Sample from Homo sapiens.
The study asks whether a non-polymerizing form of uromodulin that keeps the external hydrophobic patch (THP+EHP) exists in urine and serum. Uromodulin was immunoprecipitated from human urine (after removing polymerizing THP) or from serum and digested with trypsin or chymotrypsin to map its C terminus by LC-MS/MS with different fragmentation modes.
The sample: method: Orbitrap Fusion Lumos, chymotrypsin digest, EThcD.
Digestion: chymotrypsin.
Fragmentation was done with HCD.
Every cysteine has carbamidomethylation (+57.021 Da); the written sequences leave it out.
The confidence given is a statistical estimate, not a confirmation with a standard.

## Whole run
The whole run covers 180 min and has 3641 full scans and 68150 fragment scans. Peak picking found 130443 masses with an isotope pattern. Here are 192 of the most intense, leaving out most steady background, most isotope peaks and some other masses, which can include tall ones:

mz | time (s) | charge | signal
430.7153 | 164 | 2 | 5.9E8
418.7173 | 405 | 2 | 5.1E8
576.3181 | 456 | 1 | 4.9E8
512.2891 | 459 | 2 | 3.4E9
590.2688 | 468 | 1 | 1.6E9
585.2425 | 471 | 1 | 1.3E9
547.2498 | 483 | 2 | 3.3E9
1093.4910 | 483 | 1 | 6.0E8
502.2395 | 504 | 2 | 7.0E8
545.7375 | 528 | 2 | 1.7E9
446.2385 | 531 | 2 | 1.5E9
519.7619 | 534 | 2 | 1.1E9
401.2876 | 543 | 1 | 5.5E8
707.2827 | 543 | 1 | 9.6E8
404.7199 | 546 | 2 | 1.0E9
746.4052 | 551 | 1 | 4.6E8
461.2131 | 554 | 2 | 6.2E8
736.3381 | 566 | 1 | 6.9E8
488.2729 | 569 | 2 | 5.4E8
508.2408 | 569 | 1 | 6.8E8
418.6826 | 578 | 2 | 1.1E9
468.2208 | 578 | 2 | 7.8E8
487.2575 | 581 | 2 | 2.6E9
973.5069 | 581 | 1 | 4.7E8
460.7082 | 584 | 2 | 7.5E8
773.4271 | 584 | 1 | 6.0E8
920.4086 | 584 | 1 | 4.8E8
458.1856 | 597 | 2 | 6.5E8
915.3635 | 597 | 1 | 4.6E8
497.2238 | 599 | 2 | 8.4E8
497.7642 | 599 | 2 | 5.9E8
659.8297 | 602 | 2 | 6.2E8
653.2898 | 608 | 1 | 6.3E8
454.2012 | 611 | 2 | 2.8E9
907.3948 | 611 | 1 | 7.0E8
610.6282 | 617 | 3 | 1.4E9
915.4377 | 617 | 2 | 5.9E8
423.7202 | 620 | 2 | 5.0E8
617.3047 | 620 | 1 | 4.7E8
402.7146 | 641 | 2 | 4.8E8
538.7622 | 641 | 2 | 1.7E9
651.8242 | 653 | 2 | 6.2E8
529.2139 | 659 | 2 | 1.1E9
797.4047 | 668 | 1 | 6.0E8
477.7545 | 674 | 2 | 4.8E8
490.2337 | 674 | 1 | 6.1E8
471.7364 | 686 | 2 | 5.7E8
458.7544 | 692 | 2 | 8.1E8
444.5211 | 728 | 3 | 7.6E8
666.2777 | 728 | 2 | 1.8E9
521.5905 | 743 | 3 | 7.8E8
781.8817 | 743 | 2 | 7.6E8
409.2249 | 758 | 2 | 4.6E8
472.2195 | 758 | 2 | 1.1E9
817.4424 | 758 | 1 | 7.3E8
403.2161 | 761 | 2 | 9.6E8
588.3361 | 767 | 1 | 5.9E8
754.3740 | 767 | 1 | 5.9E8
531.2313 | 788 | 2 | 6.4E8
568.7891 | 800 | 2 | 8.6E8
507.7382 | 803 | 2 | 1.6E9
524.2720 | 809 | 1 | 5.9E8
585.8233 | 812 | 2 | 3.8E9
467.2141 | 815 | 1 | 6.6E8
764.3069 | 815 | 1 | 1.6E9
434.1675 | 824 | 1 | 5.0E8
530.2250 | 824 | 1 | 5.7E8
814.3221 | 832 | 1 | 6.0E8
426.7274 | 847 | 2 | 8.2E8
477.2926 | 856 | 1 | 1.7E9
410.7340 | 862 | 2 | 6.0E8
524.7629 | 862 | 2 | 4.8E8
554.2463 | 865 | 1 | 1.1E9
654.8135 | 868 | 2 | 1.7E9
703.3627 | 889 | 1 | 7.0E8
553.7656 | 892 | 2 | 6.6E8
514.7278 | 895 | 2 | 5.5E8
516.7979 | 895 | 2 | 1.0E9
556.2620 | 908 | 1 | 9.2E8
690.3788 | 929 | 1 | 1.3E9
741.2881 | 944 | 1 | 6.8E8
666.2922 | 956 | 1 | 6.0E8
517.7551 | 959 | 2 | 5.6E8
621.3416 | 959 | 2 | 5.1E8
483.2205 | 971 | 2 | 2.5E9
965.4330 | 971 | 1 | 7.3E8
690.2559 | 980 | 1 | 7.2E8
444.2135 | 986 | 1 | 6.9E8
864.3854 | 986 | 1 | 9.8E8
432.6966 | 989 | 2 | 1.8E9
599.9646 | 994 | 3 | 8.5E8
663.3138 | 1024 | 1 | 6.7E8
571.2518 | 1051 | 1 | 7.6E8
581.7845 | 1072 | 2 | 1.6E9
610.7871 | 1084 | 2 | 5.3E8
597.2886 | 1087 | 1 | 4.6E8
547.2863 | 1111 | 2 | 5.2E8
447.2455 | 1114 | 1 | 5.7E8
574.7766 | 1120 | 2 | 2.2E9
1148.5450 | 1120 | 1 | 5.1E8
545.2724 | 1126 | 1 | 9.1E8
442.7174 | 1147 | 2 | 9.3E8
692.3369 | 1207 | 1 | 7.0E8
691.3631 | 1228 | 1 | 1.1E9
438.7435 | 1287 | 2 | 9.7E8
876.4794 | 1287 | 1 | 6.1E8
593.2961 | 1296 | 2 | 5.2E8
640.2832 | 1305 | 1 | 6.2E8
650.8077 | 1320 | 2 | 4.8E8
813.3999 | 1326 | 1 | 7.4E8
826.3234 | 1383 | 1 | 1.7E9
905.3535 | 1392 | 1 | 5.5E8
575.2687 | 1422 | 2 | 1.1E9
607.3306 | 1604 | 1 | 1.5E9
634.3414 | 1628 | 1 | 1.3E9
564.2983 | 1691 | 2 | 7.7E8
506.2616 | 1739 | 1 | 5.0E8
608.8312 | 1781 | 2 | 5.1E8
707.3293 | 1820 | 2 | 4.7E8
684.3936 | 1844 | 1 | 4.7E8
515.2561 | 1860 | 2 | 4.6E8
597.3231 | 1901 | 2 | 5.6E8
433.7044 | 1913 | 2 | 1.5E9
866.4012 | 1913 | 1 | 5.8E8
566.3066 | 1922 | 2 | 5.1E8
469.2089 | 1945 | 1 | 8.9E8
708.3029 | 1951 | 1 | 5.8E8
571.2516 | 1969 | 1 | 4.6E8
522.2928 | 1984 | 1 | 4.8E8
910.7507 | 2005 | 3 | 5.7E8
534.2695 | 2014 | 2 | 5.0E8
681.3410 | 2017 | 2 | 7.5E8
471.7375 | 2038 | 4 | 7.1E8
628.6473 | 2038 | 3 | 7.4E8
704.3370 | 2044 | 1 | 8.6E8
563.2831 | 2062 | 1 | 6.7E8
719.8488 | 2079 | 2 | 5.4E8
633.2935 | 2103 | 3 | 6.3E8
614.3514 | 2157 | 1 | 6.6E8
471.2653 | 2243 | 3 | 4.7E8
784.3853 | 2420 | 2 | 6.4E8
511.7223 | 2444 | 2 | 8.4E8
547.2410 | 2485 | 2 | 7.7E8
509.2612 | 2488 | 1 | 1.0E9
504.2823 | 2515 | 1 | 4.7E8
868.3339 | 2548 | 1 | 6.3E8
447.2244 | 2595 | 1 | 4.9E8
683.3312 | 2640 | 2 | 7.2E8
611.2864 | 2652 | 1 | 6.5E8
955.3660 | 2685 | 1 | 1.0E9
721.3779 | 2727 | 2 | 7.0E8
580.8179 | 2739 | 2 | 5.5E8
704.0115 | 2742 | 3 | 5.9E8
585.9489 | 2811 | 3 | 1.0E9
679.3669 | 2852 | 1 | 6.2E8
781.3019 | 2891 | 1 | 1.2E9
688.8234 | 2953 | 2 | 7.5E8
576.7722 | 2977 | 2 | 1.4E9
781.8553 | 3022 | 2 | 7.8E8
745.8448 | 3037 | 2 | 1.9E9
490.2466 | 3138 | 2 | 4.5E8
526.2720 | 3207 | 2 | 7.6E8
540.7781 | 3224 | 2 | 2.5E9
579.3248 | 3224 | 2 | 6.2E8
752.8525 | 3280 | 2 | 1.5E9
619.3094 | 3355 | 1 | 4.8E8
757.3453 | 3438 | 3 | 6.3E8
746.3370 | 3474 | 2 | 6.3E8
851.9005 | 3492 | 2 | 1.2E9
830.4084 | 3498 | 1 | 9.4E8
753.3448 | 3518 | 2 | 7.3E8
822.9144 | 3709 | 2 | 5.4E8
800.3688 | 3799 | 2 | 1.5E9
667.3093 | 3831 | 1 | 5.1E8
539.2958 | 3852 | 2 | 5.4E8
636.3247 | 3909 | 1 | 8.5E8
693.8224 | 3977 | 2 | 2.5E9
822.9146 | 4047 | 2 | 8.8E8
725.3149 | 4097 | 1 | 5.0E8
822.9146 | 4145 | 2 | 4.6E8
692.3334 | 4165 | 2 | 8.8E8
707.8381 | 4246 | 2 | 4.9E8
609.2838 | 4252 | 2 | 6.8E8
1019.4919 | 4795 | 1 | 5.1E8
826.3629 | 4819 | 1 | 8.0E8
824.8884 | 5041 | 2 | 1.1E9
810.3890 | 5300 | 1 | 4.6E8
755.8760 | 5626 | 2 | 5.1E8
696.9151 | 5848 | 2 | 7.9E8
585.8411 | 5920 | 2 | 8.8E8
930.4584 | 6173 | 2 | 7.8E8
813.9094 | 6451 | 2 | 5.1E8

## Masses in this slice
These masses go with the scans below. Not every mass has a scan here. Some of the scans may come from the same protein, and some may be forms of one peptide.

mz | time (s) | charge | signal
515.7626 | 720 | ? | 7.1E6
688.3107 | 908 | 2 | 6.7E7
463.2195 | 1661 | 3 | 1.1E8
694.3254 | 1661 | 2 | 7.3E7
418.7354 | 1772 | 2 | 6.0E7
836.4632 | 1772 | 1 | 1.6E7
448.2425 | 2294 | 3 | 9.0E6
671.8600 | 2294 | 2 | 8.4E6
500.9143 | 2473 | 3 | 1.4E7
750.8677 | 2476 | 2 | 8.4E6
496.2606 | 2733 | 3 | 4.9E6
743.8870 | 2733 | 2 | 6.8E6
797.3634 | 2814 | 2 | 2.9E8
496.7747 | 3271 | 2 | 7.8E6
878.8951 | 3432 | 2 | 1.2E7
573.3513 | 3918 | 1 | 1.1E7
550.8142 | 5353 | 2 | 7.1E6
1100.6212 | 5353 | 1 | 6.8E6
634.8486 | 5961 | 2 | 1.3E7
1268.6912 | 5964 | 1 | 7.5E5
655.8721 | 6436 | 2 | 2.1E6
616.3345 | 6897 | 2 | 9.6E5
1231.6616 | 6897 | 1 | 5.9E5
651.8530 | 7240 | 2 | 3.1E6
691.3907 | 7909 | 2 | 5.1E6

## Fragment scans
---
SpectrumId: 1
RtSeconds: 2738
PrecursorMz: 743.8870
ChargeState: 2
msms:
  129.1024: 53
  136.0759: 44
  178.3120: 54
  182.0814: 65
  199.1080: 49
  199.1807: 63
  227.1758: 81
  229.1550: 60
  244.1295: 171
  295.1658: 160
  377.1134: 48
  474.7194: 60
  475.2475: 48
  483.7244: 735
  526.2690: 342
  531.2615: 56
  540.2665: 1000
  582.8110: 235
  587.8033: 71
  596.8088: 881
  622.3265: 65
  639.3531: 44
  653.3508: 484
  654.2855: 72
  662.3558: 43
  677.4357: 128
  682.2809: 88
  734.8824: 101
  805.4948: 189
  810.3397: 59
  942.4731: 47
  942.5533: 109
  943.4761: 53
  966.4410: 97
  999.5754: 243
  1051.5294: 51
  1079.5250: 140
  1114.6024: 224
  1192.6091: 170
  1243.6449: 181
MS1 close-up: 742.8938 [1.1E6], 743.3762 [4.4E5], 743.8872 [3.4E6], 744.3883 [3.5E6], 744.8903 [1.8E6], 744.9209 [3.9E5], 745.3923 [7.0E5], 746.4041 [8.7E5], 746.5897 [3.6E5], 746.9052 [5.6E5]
Matches: {"SGVEDGHQRIILY": "near certain, 99%"}
Fragment assignments: b10++ (540.2665), b11++ (596.8088), b9++ (483.7244), b12++ (653.3508), y8+ (999.5754), y9+ (1114.6024), y6+ (805.4948), y10+ (1243.6449), b3+ (244.1295), b11+ (1192.6091), y2+ (295.1658), b10+ (1079.5250), y5+ (677.4357), y7+ (942.5533), p-H2O++ (734.8824), b9+ (966.4410), b7+ (682.2809), int. II (227.1758), a7+ (654.2855), b11-H2O++ (587.8033), y1+ (182.0814), y10++ (622.3265), int. II-CO (199.1807), b9-H2O++ (474.7194), b8+ (810.3397), b10-H2O++ (531.2615), a10+ (1051.5294), imm Y (136.0759)

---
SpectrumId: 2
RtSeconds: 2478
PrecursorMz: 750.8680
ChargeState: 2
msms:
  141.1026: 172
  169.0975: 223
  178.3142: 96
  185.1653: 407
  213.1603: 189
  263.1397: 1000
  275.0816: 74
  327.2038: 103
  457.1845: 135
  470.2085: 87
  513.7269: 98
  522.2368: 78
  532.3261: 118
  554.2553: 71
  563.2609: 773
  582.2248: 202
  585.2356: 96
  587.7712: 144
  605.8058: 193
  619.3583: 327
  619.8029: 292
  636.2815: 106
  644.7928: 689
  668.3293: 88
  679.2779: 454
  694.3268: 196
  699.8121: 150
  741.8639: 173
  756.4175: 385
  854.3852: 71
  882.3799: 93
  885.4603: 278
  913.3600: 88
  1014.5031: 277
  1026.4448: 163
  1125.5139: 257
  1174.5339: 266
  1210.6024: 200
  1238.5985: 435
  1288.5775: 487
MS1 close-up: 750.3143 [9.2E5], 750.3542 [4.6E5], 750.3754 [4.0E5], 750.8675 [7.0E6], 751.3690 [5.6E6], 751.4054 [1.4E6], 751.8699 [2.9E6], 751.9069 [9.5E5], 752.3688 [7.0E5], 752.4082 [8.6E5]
Matches: {"LVNCEEHSRIPF": "near certain, 99%"}
Fragment assignments: y2+ (263.1397), b9++ (563.2609), y10++ (644.7928), y10+ (1288.5775), b10+ (1238.5985), a2+ (185.1653), y6+ (756.4175), y5+ (619.3583), b10++ (619.8029), y7+ (885.4603), y8+ (1014.5031), y9+ (1174.5339), b9+ (1125.5139), a10+ (1210.6024), y11++ (694.3268), b2+ (213.1603), p-H2O++ (741.8639), y9++ (587.7712), y4+ (532.3261), y10-NH3++ (636.2815), b3+ (327.2038), b7+ (882.3799), b11++ (668.3293), b4-NH3+ (470.2085), int. NC (275.0816), a7+ (854.3852), b9-H2O++ (554.2553)

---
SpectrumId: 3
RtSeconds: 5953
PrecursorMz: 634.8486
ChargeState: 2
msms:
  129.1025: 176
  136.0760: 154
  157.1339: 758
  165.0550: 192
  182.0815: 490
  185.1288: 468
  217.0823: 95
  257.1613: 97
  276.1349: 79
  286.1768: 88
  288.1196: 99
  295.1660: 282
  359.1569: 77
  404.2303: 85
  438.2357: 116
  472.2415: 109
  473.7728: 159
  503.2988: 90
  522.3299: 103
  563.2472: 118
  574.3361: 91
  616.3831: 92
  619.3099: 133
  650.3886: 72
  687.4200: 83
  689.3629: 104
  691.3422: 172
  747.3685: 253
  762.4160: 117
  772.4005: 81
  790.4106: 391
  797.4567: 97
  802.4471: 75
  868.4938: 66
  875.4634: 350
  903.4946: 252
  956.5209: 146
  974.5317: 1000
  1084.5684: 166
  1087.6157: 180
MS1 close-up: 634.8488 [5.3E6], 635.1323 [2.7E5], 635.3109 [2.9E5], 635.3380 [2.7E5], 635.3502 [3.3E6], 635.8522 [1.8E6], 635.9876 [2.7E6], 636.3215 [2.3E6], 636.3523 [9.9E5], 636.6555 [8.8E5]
Matches: {"AITDAFQKVIY": "near certain, 99%"}
Fragment assignments: b9+ (974.5317), a2+ (157.1339), y1+ (182.0815), b2+ (185.1288), b8+ (875.4634), y2+ (295.1660), b7+ (747.3685), b10+ (1087.6157), y9+ (1084.5684), imm Y (136.0760), b9-H2O+ (956.5209), b6+ (619.3099), b8++ (438.2357), b5+ (472.2415), y4+ (522.3299), int. TDA (288.1196), int. QK (257.1613), y6+ (797.4567), int. TD (217.0823), int. FQKV (503.2988), b3+ (286.1768), int. FQK (404.2303), int. FQ (276.1349), y5+ (650.3886), y7+ (868.4938)

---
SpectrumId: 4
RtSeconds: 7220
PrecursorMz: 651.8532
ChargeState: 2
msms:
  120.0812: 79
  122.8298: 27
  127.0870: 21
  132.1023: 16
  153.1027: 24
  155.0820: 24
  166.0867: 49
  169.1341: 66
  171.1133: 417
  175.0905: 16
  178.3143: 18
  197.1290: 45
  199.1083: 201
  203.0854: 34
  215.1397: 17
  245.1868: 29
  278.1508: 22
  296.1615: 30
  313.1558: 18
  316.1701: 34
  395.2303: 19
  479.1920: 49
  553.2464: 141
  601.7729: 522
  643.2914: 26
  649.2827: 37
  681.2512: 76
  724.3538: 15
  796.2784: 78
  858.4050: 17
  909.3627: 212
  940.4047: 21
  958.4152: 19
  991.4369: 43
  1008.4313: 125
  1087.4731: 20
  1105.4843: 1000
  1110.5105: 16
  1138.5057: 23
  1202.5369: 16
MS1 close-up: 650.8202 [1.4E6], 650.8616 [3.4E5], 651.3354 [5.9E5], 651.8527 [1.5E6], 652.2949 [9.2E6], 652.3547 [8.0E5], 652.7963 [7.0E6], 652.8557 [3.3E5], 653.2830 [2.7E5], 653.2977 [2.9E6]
Matches: {"AMIVQGEEVTLL": "very likely, 90%"}
Fragment assignments: b2+ (203.0854), b3+ (316.1701), y2+ (245.1868), b8+ (858.4050), y1+ (132.1023), a2+ (175.0905)

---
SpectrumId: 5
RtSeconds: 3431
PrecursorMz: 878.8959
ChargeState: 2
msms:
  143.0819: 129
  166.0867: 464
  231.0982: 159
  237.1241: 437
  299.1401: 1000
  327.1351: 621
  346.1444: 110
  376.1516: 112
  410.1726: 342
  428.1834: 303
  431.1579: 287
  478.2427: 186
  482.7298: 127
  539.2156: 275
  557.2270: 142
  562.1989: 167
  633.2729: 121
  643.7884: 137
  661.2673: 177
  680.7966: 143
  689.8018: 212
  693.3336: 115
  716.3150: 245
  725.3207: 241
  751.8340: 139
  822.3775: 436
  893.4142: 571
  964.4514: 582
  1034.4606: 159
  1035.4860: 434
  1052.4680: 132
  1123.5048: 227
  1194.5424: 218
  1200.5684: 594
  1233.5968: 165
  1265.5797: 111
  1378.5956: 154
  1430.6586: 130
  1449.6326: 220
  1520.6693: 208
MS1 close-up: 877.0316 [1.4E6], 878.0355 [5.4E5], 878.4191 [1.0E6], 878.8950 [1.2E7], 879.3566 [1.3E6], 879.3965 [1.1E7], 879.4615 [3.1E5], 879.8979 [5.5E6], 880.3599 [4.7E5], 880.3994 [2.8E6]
Matches: {"YYTEPGSHVSQEAAAF": "near certain, 99%"}
Fragment assignments: a2+ (299.1401), b2+ (327.1351), y12+ (1200.5684), y1+ (166.0867), y2+ (237.1241), b3-H2O+ (410.1726), b3+ (428.1834), b4-H2O+ (539.2156), b13-H2O++ (716.3150), b13++ (725.3207), b13+ (1449.6326), b12++ (689.8018), b14+ (1520.6693), int. PGSHV (478.2427), int. TE (231.0982), b9+ (1034.4606), b12+ (1378.5956), b12-H2O++ (680.7966), b4+ (557.2270), b14-H2O++ (751.8340), y14+ (1430.6586), int. AA (143.0819)

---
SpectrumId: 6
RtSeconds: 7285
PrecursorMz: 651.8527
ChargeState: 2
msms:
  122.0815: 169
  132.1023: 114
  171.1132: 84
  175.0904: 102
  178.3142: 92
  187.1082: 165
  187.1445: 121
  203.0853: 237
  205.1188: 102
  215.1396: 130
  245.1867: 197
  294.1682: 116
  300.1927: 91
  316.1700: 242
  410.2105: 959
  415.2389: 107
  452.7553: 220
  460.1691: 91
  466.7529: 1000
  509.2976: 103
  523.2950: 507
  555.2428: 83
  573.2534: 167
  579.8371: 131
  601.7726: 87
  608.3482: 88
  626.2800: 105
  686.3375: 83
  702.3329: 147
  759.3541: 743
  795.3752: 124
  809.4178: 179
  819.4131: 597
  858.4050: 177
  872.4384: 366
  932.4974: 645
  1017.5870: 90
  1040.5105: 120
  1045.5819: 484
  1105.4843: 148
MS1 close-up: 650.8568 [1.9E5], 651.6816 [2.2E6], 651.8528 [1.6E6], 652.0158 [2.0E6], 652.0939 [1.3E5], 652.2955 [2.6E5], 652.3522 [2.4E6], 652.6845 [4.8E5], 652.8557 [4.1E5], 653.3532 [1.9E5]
Same precursor as scan 4. The peaks in common include scan 4's b2+, b3+, b8+, y1+ and y2+.
Matches: {"AMIVQGEEVTLL": "very likely, 90%"}
Fragment assignments: b3+ (316.1700), b2+ (203.0853), y2+ (245.1867), b8+ (858.4050), b10-H2O+ (1040.5105), y1+ (132.1023), b4+ (415.2389), a2+ (175.0904)

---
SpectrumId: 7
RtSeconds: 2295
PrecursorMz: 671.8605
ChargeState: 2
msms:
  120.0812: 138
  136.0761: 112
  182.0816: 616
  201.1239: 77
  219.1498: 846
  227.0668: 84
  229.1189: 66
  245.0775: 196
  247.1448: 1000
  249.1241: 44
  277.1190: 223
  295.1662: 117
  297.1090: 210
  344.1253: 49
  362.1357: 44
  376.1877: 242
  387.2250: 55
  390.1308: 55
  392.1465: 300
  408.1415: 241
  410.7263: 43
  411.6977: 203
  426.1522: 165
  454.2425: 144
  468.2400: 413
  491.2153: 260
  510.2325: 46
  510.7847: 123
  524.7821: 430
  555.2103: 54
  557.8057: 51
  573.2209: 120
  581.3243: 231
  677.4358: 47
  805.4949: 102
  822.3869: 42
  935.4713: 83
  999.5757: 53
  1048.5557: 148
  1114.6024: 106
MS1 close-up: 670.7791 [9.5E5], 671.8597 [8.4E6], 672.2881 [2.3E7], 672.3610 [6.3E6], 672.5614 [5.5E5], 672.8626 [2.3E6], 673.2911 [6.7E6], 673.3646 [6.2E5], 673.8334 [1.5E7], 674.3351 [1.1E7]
Compared with scan 1, the neutral mass is about 144.05 Da lighter. Shared peaks include that scan's y1+, y2+, y5+, y6+, y8+ and y9+. Moved by the same mass, divided by the ion's charge: that scan's b9+ to 822.3869 (b7+ here), b9++ to 411.6977 (b7++ here), b10+ to 935.4713 (b8+ here), b10++ to 468.2400 (b8++ here), b11+ to 1048.5557 (b9+ here).
Matches: {"VEDGHQRIILY": "near certain, 99%"}
Fragment assignments: y1+ (182.0816), b9++ (524.7821), b8++ (468.2400), b10++ (581.3243), b7++ (411.6977), b9+ (1048.5557), y2+ (295.1662), imm Y (136.0761), y9+ (1114.6024), y6+ (805.4949), b8+ (935.4713), a2+ (201.1239), b2+ (229.1189), y8+ (999.5757), y9++ (557.8057), y5+ (677.4358), b7+ (822.3869)

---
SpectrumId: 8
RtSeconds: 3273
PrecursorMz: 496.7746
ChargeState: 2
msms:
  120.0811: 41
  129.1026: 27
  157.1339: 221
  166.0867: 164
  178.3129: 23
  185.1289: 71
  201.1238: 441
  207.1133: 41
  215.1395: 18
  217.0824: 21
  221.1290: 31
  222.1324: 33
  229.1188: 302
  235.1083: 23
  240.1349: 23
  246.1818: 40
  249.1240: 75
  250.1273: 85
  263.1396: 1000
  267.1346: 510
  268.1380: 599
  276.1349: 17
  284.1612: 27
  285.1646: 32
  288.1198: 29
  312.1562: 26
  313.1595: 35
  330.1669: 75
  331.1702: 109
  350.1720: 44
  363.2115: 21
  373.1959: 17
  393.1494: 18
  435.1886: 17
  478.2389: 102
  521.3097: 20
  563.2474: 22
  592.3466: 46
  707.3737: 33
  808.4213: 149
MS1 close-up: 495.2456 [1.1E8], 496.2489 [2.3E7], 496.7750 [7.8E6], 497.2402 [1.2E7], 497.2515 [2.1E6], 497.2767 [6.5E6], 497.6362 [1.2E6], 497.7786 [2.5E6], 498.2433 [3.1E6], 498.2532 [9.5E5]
Compared with scan 3, the neutral mass is about 276.15 Da lighter. Shared peaks include scan 3's b2+. Moved by the same mass: scan 3's y4+ to 246.1818 (y2+ here), y6+ to 521.3097 (y4+ here), y7+ to 592.3466 (y5+ here), y9+ to 808.4213 (y7+ here).
Matches: {"AITDAFQKV": "very likely, 90%"}
Fragment assignments: a2+ (157.1339), y7+ (808.4213), b2+ (185.1289), y5+ (592.3466), imm F (120.0811), y2+ (246.1818), y6+ (707.3737), y4+ (521.3097)

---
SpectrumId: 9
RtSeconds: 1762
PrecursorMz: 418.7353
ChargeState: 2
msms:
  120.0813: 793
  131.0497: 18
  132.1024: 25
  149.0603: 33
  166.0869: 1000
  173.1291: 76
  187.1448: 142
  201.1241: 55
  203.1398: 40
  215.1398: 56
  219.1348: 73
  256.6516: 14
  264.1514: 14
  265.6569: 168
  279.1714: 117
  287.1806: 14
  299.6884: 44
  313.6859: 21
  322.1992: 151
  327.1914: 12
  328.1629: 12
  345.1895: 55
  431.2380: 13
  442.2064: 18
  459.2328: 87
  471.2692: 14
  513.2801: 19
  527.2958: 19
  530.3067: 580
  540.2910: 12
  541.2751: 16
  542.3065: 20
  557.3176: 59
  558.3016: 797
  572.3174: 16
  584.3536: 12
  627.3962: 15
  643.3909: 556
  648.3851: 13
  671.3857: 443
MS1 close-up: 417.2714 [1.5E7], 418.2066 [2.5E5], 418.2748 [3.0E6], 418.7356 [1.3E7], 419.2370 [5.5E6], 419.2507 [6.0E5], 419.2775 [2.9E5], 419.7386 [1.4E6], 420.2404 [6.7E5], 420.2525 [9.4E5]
Matches: {"STRGGVLF": "near certain, 99%"}
Fragment assignments: y1+ (166.0869), b6+ (558.3016), imm F (120.0813), a6+ (530.3067), a7+ (643.3909), b7+ (671.3857), y2+ (279.1714), b5+ (459.2328), b3+ (345.1895), b5-NH3+ (442.2064), b6-NH3+ (541.2751), a5+ (431.2380), y6+ (648.3851), b6-H2O+ (540.2910), b3-NH3+ (328.1629), b7-H2O++ (327.1914)

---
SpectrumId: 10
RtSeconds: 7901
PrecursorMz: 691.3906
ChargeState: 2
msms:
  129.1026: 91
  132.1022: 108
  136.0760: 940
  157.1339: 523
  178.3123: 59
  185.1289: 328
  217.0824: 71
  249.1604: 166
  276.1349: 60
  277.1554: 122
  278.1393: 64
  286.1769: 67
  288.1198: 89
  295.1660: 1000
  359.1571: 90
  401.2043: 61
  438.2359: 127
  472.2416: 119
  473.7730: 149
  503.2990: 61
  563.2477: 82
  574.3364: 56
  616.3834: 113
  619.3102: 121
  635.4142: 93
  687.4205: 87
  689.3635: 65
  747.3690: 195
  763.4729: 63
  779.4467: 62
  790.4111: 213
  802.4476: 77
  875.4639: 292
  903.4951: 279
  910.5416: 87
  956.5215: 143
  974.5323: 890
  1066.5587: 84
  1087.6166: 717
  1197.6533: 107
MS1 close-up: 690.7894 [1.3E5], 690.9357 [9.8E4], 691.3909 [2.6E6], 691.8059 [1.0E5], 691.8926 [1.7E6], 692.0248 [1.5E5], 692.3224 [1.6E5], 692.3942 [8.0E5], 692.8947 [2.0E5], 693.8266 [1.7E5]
Relative to scan 3, this peptide measures about 113.08 Da heavier. The peaks in common include that scan's b3+, b5+, b6+, b7+, b8+, b8++, b9+ and b10+. Moved by the same mass: that scan's y1+ to 295.1660 (y2+ here), y4+ to 635.4142 (y5+ here), y5+ to 763.4729 (y6+ here), y6+ to 910.5416 (y7+ here), y9+ to 1197.6533 (y10+ here).
Matches: {"AITDAFQKVIYL": "near certain, 99%"}
Fragment assignments: y2+ (295.1660), imm Y (136.0760), b9+ (974.5323), b10+ (1087.6166), a2+ (157.1339), b2+ (185.1289), b8+ (875.4639), b7+ (747.3690), b9-H2O+ (956.5215), b8++ (438.2359), y2-H2O+ (277.1554), b6+ (619.3102), b5+ (472.2416), y1+ (132.1022), y10+ (1197.6533), y5+ (635.4142), int. TDA (288.1198), y7+ (910.5416), int. TD (217.0824), b3+ (286.1769), y6+ (763.4729), b4+ (401.2043), int. FQKV (503.2990), int. FQ (276.1349)

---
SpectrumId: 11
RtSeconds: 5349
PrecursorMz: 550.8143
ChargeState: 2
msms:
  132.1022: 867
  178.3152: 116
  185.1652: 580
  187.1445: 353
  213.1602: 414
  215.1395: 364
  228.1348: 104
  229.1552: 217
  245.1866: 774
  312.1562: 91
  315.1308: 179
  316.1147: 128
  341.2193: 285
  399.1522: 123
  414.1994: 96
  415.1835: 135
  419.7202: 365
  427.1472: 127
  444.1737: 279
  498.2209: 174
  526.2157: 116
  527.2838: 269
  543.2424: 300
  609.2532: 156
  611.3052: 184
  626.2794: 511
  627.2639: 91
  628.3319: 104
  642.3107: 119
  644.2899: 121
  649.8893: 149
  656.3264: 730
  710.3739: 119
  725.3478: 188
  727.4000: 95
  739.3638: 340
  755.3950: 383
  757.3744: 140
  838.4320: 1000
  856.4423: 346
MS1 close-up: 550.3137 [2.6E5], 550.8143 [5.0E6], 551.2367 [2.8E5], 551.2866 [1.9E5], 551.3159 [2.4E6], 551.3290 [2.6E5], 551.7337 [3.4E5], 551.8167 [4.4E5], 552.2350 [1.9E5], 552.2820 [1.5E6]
Against scan 6, this peptide measures about 202.08 Da lighter. The peaks in common include that scan's y1+ and y2+. Moved by the same mass: scan 6's b4+ to 213.1602 (b2+ here), b8+ to 656.3264 (b6+ here).
Matches: {"IVQGEEVTLL": "near certain, 99%"}
Fragment assignments: b8-H2O+ (838.4320), y1+ (132.1022), y2+ (245.1866), b6+ (656.3264), a2+ (185.1652), b2+ (213.1602), b7+ (755.3950), int. TL (215.1395), int. TL-CO (187.1445), b8+ (856.4423), b3+ (341.2193), int. QGEE (444.1737), b5+ (527.2838), int. QGE (315.1308), int. GEEV (415.1835), int. GEE (316.1147), int. VQ (228.1348), a6+ (628.3319), int. VQGE (414.1994), a7+ (727.4000)

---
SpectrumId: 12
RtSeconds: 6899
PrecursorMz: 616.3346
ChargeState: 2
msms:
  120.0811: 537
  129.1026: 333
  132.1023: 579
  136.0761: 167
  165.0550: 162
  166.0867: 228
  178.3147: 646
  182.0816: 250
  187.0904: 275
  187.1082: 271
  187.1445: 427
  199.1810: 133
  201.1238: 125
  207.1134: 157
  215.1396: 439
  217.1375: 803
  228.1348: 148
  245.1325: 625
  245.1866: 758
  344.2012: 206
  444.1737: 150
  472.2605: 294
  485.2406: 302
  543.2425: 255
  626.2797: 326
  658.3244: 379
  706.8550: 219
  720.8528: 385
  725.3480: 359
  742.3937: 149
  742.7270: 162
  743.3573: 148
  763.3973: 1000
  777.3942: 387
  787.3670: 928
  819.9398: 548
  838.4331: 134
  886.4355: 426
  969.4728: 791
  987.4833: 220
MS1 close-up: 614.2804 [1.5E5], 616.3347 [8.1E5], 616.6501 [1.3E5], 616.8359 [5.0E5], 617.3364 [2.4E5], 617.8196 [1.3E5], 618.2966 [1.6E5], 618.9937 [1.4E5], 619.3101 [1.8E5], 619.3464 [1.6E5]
Against scan 6, this peptide measures about 71.04 Da lighter. Recurring here: scan 6's y1+ and y2+. Moved by the same mass: that scan's b3+ to 245.1325 (b2+ here), b4+ to 344.2012 (b3+ here), b8+ to 787.3670 (b7+ here).
Matches: {"MIVQGEEVTLL": "near certain, 99%"}
Fragment assignments: b7+ (787.3670), a2+ (217.1375), b9-H2O+ (969.4728), y2+ (245.1866), b2+ (245.1325), y1+ (132.1023), int. TL (215.1396), int. TL-CO (187.1445), b8+ (886.4355), b6+ (658.3244), b4+ (472.2605), b9+ (987.4833), b3+ (344.2012), int. QGEE (444.1737), y7-H2O+ (742.3937), int. VQ (228.1348), int. VT (201.1238)

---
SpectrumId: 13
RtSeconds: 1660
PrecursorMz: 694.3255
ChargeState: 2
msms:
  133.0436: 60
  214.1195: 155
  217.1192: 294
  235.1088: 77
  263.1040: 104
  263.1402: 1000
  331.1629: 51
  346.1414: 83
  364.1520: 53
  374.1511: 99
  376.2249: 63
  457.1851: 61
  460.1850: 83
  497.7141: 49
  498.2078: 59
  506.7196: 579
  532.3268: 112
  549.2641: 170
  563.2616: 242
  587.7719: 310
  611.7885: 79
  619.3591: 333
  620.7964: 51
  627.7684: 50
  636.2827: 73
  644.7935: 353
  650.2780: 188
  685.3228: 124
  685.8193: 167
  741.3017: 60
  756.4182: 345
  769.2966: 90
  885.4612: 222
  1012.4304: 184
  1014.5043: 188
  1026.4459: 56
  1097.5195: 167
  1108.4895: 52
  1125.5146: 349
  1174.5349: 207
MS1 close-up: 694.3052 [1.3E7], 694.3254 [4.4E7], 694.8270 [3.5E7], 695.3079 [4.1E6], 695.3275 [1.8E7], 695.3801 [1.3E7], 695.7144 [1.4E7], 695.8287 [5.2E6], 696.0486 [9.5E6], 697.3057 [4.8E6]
Relative to scan 2, the neutral mass is about 113.09 Da lighter. Shared peaks include scan 2's y4+, y5+, y6+, y7+, y8+, y9+, y9++ and y10++. Shifted by that mass, divided by the ion's charge: scan 2's b3+ to 214.1195 (b2+ here), b7+ to 769.2966 (b6+ here), b9+ to 1012.4304 (b8+ here), b9++ to 506.7196 (b8++ here), b10+ to 1125.5146 (b9+ here).
Matches: {"VNCEEHSRIPF": "near certain, 99%"}
Fragment assignments: y2+ (263.1402), b8++ (506.7196), y10++ (644.7935), b9+ (1125.5146), y6+ (756.4182), y5+ (619.3591), y9++ (587.7719), b9++ (563.2616), y7+ (885.4612), y9+ (1174.5349), y8+ (1014.5043), b8+ (1012.4304), a9+ (1097.5195), p-NH3++ (685.8193), b2+ (214.1195), p-H2O++ (685.3228), y4+ (532.3268), b3+ (374.1511), b6+ (769.2966), b10++ (611.7885), y10-NH3++ (636.2827), y3+ (376.2249), a6+ (741.3017), imm C(cam) (133.0436), b8-NH3++ (498.2078), b9-NH3+ (1108.4895), b8-H2O++ (497.7141)

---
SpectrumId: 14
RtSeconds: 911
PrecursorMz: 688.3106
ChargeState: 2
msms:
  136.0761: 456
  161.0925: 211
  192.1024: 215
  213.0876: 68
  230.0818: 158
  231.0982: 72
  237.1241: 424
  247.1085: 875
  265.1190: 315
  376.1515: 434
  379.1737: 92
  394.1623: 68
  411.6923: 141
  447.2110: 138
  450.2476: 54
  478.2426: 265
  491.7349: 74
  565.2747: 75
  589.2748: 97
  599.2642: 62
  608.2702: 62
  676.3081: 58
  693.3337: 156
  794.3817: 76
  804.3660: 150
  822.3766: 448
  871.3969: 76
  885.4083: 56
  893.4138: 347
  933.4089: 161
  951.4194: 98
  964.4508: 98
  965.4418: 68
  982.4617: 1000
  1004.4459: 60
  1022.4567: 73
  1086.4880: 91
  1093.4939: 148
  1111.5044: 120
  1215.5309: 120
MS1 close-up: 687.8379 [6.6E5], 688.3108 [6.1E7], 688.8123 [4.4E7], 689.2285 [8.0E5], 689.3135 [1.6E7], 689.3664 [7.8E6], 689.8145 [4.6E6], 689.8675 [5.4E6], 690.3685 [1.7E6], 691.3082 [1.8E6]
Matches: {"YTEPGSHVSQEAA": "near certain, 99%"}
Fragment assignments: y10+ (982.4617), b2-H2O+ (247.1085), imm Y (136.0761), b3-H2O+ (376.1515), a2+ (237.1241), b2+ (265.1190), int. PGSHV (478.2426), y2+ (161.0925), y11-H2O+ (1093.4939), y11+ (1111.5044), b11+ (1215.5309), y10-H2O+ (964.4508), int. PGSH (379.1737), b10+ (1086.4880), b8+ (871.3969), int. PGSHVS (565.2747), y10++ (491.7349), int. TE (231.0982), b3+ (394.1623), y10-NH3+ (965.4418), int. TE-H2O (213.0876), b11-H2O++ (599.2642), b11++ (608.2702), y9+ (885.4083)

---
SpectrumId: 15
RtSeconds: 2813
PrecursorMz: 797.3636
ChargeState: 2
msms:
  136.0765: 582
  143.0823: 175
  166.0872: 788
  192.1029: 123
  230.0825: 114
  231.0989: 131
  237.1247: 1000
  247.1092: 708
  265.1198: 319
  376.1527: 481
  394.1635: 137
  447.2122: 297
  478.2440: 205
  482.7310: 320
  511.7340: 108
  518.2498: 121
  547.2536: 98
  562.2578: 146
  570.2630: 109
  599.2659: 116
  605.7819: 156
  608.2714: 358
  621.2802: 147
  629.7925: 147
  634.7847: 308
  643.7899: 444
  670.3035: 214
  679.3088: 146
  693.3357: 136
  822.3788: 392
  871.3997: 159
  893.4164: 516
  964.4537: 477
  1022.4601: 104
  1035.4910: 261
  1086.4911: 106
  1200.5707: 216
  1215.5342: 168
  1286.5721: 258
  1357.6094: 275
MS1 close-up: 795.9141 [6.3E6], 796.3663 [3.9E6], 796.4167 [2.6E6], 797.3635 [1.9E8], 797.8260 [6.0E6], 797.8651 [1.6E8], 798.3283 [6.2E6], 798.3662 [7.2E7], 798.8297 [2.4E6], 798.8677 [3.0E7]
Against scan 5, the neutral mass is about 163.06 Da lighter. Shared peaks include scan 5's y1+, y2+ and y12+. Moved by the same mass, divided by the ion's charge: scan 5's b3+ to 265.1198 (b2+ here), b4+ to 394.1635 (b3+ here), b9+ to 871.3997 (b8+ here), b12+ to 1215.5342 (b11+ here), b12++ to 608.2714 (b11++ here).
Matches: {"YTEPGSHVSQEAAAF": "near certain, 99%"}
Fragment assignments: y2+ (237.1247), y1+ (166.0872), b2-H2O+ (247.1092), imm Y (136.0765), b3-H2O+ (376.1527), b12++ (643.7899), b11++ (608.2714), b2+ (265.1198), b12-H2O++ (634.7847), b13+ (1357.6094), b12+ (1286.5721), y12+ (1200.5707), b13-H2O++ (670.3035), int. PGSHV (478.2440), int. AA (143.0823), b11+ (1215.5342), b8+ (871.3997), b13++ (679.3088), b3+ (394.1635), int. TE (231.0989), b11-H2O++ (599.2659), b10+ (1086.4911)

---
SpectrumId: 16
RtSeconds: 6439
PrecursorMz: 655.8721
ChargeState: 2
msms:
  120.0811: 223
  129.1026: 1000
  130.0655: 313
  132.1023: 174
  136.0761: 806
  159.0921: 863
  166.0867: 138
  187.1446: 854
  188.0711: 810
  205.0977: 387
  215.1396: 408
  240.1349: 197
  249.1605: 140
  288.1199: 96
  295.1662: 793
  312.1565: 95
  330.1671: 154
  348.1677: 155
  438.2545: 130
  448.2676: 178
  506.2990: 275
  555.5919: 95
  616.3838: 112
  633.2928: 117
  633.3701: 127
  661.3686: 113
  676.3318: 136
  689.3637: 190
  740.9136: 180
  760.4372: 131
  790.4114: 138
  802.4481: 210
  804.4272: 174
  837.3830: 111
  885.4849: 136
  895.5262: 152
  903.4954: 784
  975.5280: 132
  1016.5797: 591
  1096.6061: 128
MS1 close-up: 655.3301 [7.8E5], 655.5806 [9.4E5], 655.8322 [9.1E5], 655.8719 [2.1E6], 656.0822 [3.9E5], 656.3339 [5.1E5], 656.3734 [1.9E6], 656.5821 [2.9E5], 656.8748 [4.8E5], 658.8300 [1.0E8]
Compared with scan 10, this peptide measures about 71.04 Da lighter. The peaks in common include scan 10's y1+ and y2+. Moved by the same mass: scan 10's b3+ to 215.1396 (b2+ here), b4+ to 330.1671 (b3+ here), b7+ to 676.3318 (b6+ here), b8+ to 804.4272 (b7+ here), b9+ to 903.4954 (b8+ here).
Matches: {"ITDAFQKVIYL": "near certain, 99%"}
Fragment assignments: a2+ (187.1446), imm Y (136.0761), y2+ (295.1662), b8+ (903.4954), b9+ (1016.5797), b2+ (215.1396), imm F (120.0811), b7+ (804.4272), y1+ (132.1023), b3+ (330.1671), b8-H2O+ (885.4849), b6+ (676.3318), y9+ (1096.6061), int. TDA (288.1199), b3-H2O+ (312.1565)

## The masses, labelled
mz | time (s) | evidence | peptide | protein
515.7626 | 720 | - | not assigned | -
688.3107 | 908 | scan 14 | YTEPGSHVSQEAA | COL15A1
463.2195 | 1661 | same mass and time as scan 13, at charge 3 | VNCEEHSRIPF | COL15A1
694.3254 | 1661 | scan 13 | VNCEEHSRIPF | COL15A1
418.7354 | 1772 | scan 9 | STRGGVLF | COL15A1
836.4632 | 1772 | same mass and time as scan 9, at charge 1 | STRGGVLF | COL15A1
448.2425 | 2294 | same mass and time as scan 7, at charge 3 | VEDGHQRIILY | COL15A1
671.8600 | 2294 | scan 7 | VEDGHQRIILY | COL15A1
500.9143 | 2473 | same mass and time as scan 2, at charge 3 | LVNCEEHSRIPF | COL15A1
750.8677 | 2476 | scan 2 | LVNCEEHSRIPF | COL15A1
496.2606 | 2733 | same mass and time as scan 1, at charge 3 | SGVEDGHQRIILY | COL15A1
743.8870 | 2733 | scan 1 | SGVEDGHQRIILY | COL15A1
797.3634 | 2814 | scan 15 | YTEPGSHVSQEAAAF | COL15A1
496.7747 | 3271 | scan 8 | AITDAFQKV | COL15A1
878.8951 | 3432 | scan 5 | YYTEPGSHVSQEAAAF | COL15A1
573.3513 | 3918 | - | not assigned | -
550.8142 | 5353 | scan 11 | IVQGEEVTLL | COL15A1
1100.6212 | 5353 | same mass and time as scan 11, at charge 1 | IVQGEEVTLL | COL15A1
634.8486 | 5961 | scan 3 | AITDAFQKVIY | COL15A1
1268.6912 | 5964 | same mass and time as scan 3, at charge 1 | AITDAFQKVIY | COL15A1
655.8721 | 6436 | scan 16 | ITDAFQKVIYL | COL15A1
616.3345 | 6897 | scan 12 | MIVQGEEVTLL | COL15A1
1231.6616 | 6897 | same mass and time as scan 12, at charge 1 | MIVQGEEVTLL | COL15A1
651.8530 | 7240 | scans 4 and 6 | AMIVQGEEVTLL | COL15A1
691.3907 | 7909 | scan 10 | AITDAFQKVIYL | COL15A1

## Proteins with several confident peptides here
- Scans 1, 2, 3, 4, 5, 6, 7, 8, 9, 10, 11, 12, 13, 14, 15 and 16: 15 peptides of Collagen alpha-1(XV) chain (COL15A1, P39059). These scans cover residues 101-120, 125-152 and 165-187 of its 1388 residues.